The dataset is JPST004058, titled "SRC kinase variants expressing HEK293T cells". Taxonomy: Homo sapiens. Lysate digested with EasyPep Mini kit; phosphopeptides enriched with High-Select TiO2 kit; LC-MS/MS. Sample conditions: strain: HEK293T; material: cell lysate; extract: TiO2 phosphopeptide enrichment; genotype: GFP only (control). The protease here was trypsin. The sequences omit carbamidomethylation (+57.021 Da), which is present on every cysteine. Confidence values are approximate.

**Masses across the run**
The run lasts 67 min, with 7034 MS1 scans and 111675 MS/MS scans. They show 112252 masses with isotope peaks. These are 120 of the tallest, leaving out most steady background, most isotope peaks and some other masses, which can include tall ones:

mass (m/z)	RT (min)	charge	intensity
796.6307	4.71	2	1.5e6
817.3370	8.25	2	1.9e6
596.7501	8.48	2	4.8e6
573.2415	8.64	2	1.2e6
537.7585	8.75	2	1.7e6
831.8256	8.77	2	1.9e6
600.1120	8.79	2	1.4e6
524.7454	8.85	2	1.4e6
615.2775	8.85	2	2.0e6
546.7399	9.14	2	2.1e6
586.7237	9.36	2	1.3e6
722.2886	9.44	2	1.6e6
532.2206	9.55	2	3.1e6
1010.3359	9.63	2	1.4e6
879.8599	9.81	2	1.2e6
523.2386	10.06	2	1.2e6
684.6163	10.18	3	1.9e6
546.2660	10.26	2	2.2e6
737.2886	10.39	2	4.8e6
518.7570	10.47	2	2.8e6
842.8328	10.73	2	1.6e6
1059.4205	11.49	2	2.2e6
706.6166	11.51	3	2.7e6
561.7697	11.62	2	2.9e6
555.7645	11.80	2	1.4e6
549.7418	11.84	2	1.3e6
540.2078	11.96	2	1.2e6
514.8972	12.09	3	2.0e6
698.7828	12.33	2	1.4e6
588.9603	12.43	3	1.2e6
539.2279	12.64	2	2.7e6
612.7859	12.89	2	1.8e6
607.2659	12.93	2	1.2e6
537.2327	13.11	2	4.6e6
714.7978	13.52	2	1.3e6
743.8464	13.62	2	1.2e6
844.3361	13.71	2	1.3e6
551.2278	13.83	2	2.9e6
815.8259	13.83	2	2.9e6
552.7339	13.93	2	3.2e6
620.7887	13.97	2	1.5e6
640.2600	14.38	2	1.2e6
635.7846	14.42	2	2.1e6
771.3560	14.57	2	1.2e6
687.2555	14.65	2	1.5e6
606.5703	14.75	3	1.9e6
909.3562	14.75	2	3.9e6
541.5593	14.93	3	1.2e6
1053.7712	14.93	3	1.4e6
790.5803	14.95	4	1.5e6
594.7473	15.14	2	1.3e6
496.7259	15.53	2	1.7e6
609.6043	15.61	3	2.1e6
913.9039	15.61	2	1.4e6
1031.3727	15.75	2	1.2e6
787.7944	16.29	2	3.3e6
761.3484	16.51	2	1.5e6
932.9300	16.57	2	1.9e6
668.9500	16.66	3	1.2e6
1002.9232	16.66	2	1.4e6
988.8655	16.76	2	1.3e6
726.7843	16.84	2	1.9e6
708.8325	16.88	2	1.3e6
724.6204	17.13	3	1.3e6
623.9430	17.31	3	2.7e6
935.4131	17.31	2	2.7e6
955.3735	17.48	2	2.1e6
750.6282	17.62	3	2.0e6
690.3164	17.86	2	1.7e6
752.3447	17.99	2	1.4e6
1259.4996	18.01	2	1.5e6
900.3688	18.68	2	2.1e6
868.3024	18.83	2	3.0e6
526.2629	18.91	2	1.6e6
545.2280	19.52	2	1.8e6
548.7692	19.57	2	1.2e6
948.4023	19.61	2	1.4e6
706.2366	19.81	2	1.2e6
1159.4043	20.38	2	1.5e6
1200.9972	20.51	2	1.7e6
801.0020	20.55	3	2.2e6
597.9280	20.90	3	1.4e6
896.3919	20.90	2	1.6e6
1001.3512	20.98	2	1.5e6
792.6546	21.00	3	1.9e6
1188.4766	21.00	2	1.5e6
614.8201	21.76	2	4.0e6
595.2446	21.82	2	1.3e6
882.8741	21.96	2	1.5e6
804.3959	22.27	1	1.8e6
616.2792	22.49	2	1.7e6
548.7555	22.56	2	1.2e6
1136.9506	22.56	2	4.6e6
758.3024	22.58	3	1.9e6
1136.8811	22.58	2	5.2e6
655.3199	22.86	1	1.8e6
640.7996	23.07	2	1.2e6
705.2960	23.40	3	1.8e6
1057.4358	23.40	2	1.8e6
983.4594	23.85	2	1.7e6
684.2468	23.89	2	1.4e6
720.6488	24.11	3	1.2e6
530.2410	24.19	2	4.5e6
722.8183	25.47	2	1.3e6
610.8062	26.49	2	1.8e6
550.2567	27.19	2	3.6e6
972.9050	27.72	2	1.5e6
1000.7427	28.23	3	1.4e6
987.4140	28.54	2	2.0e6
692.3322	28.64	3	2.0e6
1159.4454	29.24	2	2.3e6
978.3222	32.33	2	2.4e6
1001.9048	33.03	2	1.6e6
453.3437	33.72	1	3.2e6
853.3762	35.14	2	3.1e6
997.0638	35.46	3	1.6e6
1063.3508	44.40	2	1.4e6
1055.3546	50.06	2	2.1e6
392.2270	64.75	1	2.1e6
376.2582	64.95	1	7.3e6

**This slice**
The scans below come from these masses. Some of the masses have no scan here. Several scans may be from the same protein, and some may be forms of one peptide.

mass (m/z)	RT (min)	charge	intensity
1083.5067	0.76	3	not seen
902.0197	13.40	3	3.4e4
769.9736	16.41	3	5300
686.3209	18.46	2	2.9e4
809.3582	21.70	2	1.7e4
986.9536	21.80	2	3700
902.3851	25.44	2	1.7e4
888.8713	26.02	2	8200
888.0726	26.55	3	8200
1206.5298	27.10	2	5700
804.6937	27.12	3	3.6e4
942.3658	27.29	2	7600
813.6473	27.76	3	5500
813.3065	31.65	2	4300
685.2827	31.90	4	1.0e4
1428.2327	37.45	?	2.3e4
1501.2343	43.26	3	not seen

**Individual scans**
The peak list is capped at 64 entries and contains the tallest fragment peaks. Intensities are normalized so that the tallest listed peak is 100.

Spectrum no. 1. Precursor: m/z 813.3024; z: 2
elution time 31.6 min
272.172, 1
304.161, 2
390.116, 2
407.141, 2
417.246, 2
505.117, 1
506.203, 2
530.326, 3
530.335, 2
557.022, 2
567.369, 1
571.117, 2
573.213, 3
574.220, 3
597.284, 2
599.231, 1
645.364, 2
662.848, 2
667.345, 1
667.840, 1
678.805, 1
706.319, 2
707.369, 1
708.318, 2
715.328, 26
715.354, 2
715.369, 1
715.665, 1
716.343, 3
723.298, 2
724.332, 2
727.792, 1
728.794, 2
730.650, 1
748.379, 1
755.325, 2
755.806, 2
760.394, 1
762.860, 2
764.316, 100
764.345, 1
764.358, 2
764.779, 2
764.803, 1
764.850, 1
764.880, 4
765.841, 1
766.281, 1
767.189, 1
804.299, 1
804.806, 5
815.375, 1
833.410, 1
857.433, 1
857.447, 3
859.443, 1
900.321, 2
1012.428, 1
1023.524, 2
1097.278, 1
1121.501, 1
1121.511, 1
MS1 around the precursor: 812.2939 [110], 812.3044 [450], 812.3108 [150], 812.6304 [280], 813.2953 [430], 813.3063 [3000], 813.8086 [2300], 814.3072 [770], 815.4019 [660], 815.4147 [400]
Identified fragments:
304.161,y2
407.141,b3-H3PO4
417.246,y3
505.117,b3
530.326,y4
645.364,y5
760.394,y6
764.316,prec-H3PO4++
804.299,prec-H2O++
804.806,prec-NH3++
857.433,y7
1023.524,y9-H3PO4
1121.501,y9
Candidate: T[Phospho]RS[Phospho]PS[Phospho]PDDILER (prob. 45%) or another sequence or form (prob. 55%)

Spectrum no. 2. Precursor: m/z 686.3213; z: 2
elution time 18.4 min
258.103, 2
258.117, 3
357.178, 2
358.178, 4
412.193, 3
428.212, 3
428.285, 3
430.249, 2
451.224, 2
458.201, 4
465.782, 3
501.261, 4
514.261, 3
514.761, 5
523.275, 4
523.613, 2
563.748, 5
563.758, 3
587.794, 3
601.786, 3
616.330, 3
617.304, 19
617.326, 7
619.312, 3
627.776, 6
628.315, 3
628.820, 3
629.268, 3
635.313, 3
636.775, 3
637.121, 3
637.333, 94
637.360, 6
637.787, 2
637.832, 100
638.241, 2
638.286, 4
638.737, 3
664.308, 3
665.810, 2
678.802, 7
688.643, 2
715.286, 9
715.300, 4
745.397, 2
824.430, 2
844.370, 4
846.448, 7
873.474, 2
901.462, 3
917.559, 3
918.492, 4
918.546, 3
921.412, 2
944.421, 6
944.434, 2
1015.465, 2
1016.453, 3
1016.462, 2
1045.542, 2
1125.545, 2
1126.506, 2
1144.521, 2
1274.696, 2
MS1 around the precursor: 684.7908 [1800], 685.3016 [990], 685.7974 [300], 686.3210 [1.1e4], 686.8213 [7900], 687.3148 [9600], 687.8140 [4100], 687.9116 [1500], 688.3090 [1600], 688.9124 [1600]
Identified fragments:
357.178,b3
428.212,b4
451.224,y3
523.275,y9-H3PO4++
563.748,y9-NH3++
587.794,y10-H3PO4++
617.304,y5-H3PO4
627.776,y10-H2O++
636.775,y10++
637.333,prec-H3PO4++
637.832,prec-H3PO4++ M+1
715.286,y5
745.397,y6-H3PO4
846.448,y7-H3PO4
921.412,b8
944.421,y7
1015.465,y8
1016.462,y8 M+1
1045.542,y9-H3PO4
1126.506,y9-NH3
Candidate: VEQATKPS[Phospho]FER (prob. 95%)

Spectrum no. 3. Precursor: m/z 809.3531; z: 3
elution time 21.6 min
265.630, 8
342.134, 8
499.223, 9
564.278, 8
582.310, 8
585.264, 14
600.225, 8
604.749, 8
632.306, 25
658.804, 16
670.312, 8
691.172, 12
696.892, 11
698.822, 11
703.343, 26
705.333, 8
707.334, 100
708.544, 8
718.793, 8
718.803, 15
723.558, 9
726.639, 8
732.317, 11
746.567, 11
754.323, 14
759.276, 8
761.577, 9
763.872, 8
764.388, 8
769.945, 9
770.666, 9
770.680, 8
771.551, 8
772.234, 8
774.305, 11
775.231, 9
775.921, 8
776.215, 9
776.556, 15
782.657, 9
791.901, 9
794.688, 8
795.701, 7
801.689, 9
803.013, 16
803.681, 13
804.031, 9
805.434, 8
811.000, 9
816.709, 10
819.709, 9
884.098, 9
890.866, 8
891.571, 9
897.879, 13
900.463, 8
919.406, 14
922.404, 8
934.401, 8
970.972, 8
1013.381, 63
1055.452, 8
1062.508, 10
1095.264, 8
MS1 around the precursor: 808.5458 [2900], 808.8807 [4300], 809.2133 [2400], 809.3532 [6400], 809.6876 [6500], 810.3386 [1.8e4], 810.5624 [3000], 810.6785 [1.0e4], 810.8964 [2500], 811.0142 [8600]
Identified fragments:
632.306,y6
658.804,y13++
698.822,y14-NH3++
703.343,y7
705.333,b14-H3PO4++
707.334,y14++
718.803,b13++
754.323,b14++
763.872,y15++
803.681,prec-NH3+++
897.879,b17++
919.406,y9
1013.381,b9
Candidate: GSKS[Phospho]EDSELPPQTASEAPSEGSR (prob. 35%) or GS[Phospho]KSEDSELPPQTASEAPSEGSR (prob. 30%) or GSKSEDS[Phospho]ELPPQTASEAPSEGSR (prob. 25%)

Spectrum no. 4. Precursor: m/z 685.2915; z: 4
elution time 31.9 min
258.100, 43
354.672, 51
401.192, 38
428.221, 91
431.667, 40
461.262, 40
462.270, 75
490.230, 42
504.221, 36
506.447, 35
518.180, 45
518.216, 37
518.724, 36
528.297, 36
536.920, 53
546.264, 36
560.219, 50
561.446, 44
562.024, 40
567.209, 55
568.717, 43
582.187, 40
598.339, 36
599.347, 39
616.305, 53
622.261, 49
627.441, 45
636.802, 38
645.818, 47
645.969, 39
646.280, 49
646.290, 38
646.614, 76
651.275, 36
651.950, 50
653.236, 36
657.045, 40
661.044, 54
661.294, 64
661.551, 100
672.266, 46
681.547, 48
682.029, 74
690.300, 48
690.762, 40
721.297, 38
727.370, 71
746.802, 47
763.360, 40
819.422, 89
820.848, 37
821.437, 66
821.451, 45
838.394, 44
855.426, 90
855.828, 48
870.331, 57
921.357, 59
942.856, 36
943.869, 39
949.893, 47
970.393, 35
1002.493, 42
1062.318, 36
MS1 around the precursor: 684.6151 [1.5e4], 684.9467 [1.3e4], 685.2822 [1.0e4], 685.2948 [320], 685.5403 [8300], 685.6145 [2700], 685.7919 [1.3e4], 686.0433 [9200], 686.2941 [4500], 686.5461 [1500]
Identified fragments:
428.221,y4
518.216,b9-NH3++
727.370,y7
838.394,y8-NH3
855.426,y8
1002.493,y9
Candidate: RVNSNGKES[Phospho]PGSS[Phospho]EFFQEAVSHGK (prob. 30%) or RVNSNGKES[Phospho]PGS[Phospho]SEFFQEAVSHGK (prob. 20%) or RVNS[Phospho]NGKES[Phospho]PGSSEFFQEAVSHGK (prob. 10%) or another sequence or form (prob. 40%)

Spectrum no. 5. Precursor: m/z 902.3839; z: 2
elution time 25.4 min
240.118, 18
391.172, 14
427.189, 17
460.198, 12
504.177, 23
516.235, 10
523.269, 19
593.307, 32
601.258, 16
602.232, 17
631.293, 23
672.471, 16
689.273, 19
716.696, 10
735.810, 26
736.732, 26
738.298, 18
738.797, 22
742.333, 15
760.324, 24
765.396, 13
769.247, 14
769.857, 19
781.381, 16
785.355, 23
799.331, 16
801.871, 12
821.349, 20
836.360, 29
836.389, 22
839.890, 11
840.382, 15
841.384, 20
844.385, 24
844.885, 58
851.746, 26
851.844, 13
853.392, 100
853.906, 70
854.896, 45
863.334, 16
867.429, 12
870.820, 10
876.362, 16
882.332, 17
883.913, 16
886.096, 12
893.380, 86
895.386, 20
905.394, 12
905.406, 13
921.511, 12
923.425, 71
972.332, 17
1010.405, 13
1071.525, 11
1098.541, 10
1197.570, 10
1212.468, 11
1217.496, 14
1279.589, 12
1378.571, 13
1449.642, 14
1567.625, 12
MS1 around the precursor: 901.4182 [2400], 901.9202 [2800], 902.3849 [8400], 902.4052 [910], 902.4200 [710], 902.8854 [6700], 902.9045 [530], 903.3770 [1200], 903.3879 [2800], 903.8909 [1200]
Identified fragments:
427.189,b4
593.307,y5
601.258,b6
689.273,b14-H2O++
840.382,b9-H3PO4
851.844,y16++
853.392,prec-H3PO4++
863.334,b8-H2O
893.380,prec-H2O++
905.406,y9-H2O
923.425,y9
1279.589,y13-H3PO4
Candidate: THSTSSS[Phospho]LGSGESPFSR (prob. 35%) or THSTS[Phospho]SSLGSGESPFSR (prob. 15%) or T[Phospho]HSTSSSLGSGESPFSR (prob. 15%) or THSTSS[Phospho]SLGSGESPFSR (prob. 15%) or another sequence or form (prob. 20%)

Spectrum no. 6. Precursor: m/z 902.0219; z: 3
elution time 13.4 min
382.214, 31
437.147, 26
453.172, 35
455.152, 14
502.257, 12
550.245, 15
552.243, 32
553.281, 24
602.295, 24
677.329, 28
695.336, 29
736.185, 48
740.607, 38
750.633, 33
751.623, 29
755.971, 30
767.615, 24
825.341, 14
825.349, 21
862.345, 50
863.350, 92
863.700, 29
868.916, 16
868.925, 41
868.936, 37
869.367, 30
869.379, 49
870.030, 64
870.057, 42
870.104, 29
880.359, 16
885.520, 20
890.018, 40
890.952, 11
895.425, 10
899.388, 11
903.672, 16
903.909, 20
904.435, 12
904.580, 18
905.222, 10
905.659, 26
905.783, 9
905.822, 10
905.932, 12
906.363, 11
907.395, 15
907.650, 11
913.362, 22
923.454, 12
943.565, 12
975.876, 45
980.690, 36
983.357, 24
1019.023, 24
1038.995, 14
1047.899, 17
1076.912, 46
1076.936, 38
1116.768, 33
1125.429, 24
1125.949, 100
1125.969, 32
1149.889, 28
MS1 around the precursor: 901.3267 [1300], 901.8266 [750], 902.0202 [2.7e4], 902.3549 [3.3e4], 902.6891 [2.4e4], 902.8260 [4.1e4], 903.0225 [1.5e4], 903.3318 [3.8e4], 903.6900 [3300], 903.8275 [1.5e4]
Identified fragments:
550.245,y4
695.336,b8-H2O
869.367,prec-H3PO4+++
975.876,b22-H2O++
983.357,y8
Candidate: LSSSPPSGSGGGGGASSSS[Phospho]HCSGESQCR (prob. 10%) or LSSS[Phospho]PPSGSGGGGGASSSSHCSGESQCR (prob. 10%) or LSSSPPSGSGGGGGASSS[Phospho]SHCSGESQCR (prob. 10%) or LSSSPPSGSGGGGGASSSSHCS[Phospho]GESQCR (prob. 5%) or another sequence or form (prob. 65%)

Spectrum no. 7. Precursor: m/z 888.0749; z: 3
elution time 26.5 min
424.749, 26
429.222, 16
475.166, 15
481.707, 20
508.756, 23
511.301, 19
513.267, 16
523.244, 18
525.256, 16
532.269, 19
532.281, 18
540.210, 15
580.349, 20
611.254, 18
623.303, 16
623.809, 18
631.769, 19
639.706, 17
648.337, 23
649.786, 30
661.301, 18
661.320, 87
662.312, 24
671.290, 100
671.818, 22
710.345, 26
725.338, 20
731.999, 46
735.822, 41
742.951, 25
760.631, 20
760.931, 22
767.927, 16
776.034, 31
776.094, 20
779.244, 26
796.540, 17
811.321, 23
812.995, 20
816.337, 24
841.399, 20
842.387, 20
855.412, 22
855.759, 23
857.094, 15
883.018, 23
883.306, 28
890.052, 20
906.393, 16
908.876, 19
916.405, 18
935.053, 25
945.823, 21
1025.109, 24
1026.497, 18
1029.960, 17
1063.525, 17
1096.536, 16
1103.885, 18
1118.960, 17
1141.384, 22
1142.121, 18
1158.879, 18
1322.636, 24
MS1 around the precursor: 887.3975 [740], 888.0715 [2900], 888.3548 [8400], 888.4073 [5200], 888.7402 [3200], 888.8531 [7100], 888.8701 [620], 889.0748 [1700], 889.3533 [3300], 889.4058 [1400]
Identified fragments:
513.267,y5-H3PO4
532.269,b9++
540.210,y4
611.254,y5
661.320,b11++
671.290,y12++
735.822,y13++
842.387,y22+++
855.412,prec-H3PO4+++
1026.497,b18++
1063.525,b9
1096.536,b20-H3PO4++
Candidate: HIKEEPLSEEEPCTSTAIAS[Phospho]PEK (prob. 55%) or another sequence or form (prob. 45%)

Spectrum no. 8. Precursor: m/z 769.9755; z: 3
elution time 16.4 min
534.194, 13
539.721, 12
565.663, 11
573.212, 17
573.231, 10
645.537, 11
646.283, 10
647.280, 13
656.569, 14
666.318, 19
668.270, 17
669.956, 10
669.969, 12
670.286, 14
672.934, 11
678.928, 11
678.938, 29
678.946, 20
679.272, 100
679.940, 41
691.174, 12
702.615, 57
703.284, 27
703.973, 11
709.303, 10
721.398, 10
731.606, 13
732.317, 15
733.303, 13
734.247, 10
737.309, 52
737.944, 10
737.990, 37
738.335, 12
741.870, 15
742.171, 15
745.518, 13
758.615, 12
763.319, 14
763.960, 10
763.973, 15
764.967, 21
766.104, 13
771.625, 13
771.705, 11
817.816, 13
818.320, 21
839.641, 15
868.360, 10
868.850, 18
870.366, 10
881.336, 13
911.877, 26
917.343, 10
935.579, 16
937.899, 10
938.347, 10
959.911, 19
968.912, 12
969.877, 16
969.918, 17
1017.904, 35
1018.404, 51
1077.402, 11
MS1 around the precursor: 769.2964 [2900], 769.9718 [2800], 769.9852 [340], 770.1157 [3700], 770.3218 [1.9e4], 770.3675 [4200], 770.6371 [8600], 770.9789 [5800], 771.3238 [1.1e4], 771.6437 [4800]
Identified fragments: none
Candidate: unidentified

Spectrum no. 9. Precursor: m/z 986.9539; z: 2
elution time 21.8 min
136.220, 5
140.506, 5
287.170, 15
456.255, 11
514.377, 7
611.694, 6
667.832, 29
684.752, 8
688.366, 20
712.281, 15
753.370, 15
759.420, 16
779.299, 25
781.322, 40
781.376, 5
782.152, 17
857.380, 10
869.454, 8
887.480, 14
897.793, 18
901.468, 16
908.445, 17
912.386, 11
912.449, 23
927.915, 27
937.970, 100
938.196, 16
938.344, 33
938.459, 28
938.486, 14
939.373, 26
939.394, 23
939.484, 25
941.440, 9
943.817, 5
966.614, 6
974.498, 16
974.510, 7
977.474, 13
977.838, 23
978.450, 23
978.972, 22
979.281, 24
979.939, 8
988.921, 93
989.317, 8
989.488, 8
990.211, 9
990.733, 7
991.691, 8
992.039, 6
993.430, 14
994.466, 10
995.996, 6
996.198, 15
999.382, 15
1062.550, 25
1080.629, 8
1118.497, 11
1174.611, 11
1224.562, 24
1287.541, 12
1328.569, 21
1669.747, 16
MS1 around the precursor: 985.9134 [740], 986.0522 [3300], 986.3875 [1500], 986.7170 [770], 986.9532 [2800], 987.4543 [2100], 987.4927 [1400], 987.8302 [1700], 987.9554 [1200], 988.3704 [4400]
Identified fragments:
287.170,b3
456.255,y4-NH3
688.366,y7
759.420,y8
869.454,y9-H2O
887.480,y9
912.386,b8
937.970,prec-H3PO4++
974.498,y10
978.450,prec-NH3++
1174.611,y12
Candidate: SAKS[Phospho]EESLSSQASGAGLQR (prob. 50%) or SAKSEES[Phospho]LSSQASGAGLQR (prob. 30%) or S[Phospho]AKSEESLSSQASGAGLQR (prob. 5%)

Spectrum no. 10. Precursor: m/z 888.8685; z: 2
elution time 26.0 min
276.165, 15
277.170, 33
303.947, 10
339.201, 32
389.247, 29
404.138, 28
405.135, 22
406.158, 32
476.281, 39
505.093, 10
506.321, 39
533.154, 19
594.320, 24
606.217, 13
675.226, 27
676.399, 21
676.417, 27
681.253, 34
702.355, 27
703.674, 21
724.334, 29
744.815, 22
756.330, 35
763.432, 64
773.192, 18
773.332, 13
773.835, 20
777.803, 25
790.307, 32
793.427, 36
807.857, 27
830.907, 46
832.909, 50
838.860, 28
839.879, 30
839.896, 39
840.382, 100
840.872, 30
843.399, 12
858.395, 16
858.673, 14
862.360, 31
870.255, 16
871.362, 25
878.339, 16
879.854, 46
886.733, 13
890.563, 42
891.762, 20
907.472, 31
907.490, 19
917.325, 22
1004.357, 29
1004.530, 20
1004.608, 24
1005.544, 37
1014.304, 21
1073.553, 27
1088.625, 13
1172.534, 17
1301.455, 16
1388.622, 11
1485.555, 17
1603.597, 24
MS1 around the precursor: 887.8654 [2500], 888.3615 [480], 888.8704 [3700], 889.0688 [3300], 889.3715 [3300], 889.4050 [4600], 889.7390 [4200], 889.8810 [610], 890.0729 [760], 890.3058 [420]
Identified fragments:
276.165,y2
389.247,y3
404.138,b5
476.281,y4
675.226,b8-H3PO4
676.399,y6
724.334,y15-H3PO4++
744.815,y14++
763.432,y7
773.192,b8
773.332,y15++
773.835,y15++ M+1
839.879,prec-H3PO4++
870.255,b9
879.854,prec-H2O++
907.490,y9
1004.530,y10
1014.304,b11
1073.553,y11-H3PO4
1301.455,b14
Candidate: GSSGDSDS[Phospho]PGSSSLSLTR (prob. 85%) or GSSGDS[Phospho]DSPGSSSLSLTR (prob. 10%)

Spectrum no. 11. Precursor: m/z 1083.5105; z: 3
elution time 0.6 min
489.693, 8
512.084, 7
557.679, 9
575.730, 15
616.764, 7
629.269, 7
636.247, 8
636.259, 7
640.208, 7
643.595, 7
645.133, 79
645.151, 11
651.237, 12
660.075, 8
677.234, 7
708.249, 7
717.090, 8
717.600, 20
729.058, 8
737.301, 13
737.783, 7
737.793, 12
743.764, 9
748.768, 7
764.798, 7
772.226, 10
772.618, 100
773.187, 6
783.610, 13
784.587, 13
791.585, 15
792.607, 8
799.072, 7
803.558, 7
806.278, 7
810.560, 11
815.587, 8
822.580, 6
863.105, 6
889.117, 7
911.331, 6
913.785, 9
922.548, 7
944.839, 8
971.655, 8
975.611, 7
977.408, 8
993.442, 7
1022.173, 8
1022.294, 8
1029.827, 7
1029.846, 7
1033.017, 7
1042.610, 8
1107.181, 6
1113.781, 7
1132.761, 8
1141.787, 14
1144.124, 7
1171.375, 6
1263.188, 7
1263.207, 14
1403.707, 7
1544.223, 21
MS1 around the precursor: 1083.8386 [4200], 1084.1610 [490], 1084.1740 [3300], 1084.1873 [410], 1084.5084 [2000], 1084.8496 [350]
Identified fragments: none
Candidate: no peptide assigned

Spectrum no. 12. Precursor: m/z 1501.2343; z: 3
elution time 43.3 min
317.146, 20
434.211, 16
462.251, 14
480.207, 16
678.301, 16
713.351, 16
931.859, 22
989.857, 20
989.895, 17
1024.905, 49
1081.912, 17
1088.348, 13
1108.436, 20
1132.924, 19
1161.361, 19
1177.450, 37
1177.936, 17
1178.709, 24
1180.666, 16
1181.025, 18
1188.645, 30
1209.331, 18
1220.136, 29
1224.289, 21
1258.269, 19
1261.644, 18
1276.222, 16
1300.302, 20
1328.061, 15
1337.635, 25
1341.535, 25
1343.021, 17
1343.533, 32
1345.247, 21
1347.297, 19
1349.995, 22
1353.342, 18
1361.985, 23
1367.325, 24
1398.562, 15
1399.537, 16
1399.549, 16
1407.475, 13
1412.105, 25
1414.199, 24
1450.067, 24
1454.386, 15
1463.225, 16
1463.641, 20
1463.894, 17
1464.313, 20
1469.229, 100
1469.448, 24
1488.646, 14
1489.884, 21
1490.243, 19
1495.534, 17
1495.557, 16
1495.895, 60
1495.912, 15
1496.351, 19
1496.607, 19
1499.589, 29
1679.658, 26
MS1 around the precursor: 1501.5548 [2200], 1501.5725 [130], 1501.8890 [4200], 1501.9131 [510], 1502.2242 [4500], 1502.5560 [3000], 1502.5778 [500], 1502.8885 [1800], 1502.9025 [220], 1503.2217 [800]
Identified fragments:
317.146,b3
480.207,b4
678.301,b6
931.859,y17++
1081.912,y20++
1341.535,y25++
1398.562,y26++
1495.557,prec-NH3+++
1495.895,prec-NH3+++ M+1
Candidate: TQSYPTDWS[Phospho]DDESNNPFSSTDANGDSNPFDDDATS[Phospho]GTEVR (prob. 10%) or TQSYPTDWS[Phospho]DDESNNPFSSTDANGDSNPFDDDAT[Phospho]SGTEVR (prob. 5%) or TQSYPTDWS[Phospho]DDESNNPFSSTDANGDSNPFDDDATSGT[Phospho]EVR (prob. 5%) or LPEEDEEEEEEEEEGEDDEDADNDDNSGCSGENKEENIK via the M+1 peak (prob. 5%) or another sequence or form (prob. 75%)

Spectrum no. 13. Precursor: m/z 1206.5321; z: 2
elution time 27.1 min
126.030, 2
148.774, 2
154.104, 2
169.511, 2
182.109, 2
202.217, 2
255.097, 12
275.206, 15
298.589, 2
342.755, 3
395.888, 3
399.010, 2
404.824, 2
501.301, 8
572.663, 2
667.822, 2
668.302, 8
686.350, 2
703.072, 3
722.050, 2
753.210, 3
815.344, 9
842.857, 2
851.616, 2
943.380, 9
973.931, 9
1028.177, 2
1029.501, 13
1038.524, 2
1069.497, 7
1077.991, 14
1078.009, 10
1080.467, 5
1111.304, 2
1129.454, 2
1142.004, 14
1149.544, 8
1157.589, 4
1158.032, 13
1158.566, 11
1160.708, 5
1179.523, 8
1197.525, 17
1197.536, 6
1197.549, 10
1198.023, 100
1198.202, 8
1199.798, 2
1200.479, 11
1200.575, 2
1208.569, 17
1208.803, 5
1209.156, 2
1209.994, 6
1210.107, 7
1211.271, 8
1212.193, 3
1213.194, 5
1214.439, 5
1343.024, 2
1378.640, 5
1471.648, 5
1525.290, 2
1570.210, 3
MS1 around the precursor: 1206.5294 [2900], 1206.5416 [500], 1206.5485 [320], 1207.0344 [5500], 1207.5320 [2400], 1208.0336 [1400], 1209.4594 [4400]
Identified fragments:
275.206,y2
501.301,y4
668.302,y5
686.350,y13-H3PO4++
943.380,b8
1142.004,y20++
1197.525,prec-H2O++
1198.023,prec-NH3++
1200.479,b10
Candidate: EEPLSEEEPCTSTAIAS[Phospho]PEKK (prob. 90%)

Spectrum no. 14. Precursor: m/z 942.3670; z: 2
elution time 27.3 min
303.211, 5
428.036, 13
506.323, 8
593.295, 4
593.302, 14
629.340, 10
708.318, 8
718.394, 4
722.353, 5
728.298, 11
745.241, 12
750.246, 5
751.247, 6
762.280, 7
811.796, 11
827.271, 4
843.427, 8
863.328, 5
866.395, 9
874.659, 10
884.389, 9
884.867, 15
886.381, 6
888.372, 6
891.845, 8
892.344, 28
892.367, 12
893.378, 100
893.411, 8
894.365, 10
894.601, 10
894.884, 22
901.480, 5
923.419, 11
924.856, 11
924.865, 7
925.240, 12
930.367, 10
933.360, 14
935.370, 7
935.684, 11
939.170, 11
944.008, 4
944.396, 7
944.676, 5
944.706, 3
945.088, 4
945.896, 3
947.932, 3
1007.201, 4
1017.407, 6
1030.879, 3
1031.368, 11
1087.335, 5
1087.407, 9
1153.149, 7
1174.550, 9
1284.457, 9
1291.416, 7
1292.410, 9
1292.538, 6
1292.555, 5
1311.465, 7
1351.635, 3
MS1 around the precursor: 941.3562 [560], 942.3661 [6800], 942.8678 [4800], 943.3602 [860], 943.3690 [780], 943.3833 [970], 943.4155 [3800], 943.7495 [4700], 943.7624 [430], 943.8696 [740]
Identified fragments:
593.302,y5
722.353,y6
750.246,b7-H3PO4
811.796,b15++
863.328,b8-H3PO4
866.395,y8
891.845,y16++
893.378,prec-H3PO4++
923.419,y9
933.360,prec-H2O++
1087.335,b10-H2O
1291.416,b12
1292.410,b12 M+1
Candidate: THS[Phospho]TSSS[Phospho]LGSGESPFSR (prob. 15%) or THSTS[Phospho]SS[Phospho]LGSGESPFSR (prob. 15%) or THSTSS[Phospho]S[Phospho]LGSGESPFSR (prob. 15%) or T[Phospho]HSTSSS[Phospho]LGSGESPFSR (prob. 10%) or another sequence or form (prob. 45%)

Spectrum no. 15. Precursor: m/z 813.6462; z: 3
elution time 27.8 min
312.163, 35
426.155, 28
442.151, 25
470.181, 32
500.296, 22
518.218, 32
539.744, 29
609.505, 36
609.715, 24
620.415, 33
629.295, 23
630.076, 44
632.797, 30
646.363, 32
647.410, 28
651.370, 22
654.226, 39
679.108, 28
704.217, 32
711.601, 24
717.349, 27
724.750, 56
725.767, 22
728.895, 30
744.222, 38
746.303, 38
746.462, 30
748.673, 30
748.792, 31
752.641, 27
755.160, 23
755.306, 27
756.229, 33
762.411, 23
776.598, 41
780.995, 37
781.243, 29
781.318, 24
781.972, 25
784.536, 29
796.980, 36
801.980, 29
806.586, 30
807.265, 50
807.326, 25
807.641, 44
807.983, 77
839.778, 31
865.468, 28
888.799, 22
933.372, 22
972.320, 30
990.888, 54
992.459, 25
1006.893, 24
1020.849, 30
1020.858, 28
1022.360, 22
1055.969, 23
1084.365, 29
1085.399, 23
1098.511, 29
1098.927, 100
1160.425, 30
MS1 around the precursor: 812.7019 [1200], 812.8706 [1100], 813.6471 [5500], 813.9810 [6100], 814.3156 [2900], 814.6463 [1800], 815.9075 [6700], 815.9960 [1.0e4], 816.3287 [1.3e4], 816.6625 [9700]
Identified fragments:
442.151,b4-H2O
646.363,y5
724.750,b12++
780.995,prec-H3PO4+++
807.641,prec-H2O+++
807.983,prec-NH3+++
839.778,b14++
1084.365,b18++
Candidate: NESEDNKFSDDS[Phospho]DDDFVQPR (prob. 25%) or NESEDNKFS[Phospho]DDSDDDFVQPR (prob. 20%) or NES[Phospho]EDNKFSDDSDDDFVQPR (prob. 15%) or another sequence or form (prob. 40%)

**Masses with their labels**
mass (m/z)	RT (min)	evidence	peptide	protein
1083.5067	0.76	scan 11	not assigned	-
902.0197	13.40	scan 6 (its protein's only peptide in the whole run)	LSSSPPSGSGGGGGASSSS[Phospho]HCSGESQCR (only a guess)	AMMECR1, if the peptide is right (rests on one peptide)
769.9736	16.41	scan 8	not assigned	-
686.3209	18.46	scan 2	VEQATKPS[Phospho]FER	RBMXL1
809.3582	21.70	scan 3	GSKS[Phospho]EDSELPPQTASEAPSEGSR (site uncertain)	SH3PXD2A
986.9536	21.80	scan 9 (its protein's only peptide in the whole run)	SAKS[Phospho]EESLSSQASGAGLQR (site uncertain)	ARHGAP33 (rests on one peptide)
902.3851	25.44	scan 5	THSTSSS[Phospho]LGSGESPFSR (only a guess)	NDRG3, if the peptide is right
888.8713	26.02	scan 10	GSSGDSDS[Phospho]PGSSSLSLTR (site uncertain)	SH3PXD2A
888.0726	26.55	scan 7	HIKEEPLSEEEPCTSTAIAS[Phospho]PEK (uncertain)	NOP58, if the peptide is right
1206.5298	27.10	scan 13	EEPLSEEEPCTSTAIAS[Phospho]PEKK	NOP58
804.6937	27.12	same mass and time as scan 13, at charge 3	EEPLSEEEPCTSTAIAS[Phospho]PEKK	NOP58
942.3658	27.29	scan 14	THS[Phospho]TSSS[Phospho]LGSGESPFSR (only a guess)	NDRG3, if the peptide is right
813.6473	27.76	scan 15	NESEDNKFSDDS[Phospho]DDDFVQPR (only a guess)	TRIM24, if the peptide is right
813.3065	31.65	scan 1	T[Phospho]RS[Phospho]PS[Phospho]PDDILER (only a guess)	PRP4K, if the peptide is right
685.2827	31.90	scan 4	RVNSNGKES[Phospho]PGSS[Phospho]EFFQEAVSHGK (only a guess)	MIER1, if the peptide is right
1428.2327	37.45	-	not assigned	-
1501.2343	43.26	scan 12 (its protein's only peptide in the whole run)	TQSYPTDWS[Phospho]DDESNNPFSSTDANGDSNPFDDDATS[Phospho]GTEVR (only a guess)	PACSIN2, if the peptide is right (rests on one peptide)

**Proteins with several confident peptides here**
- Scans 3 and 10: 2 peptides of SH3 and PX domain-containing protein 2A (SH3PXD2A, Q5TCZ1). These scans cover residues 637-654 and 794-816 of its 1133 residues.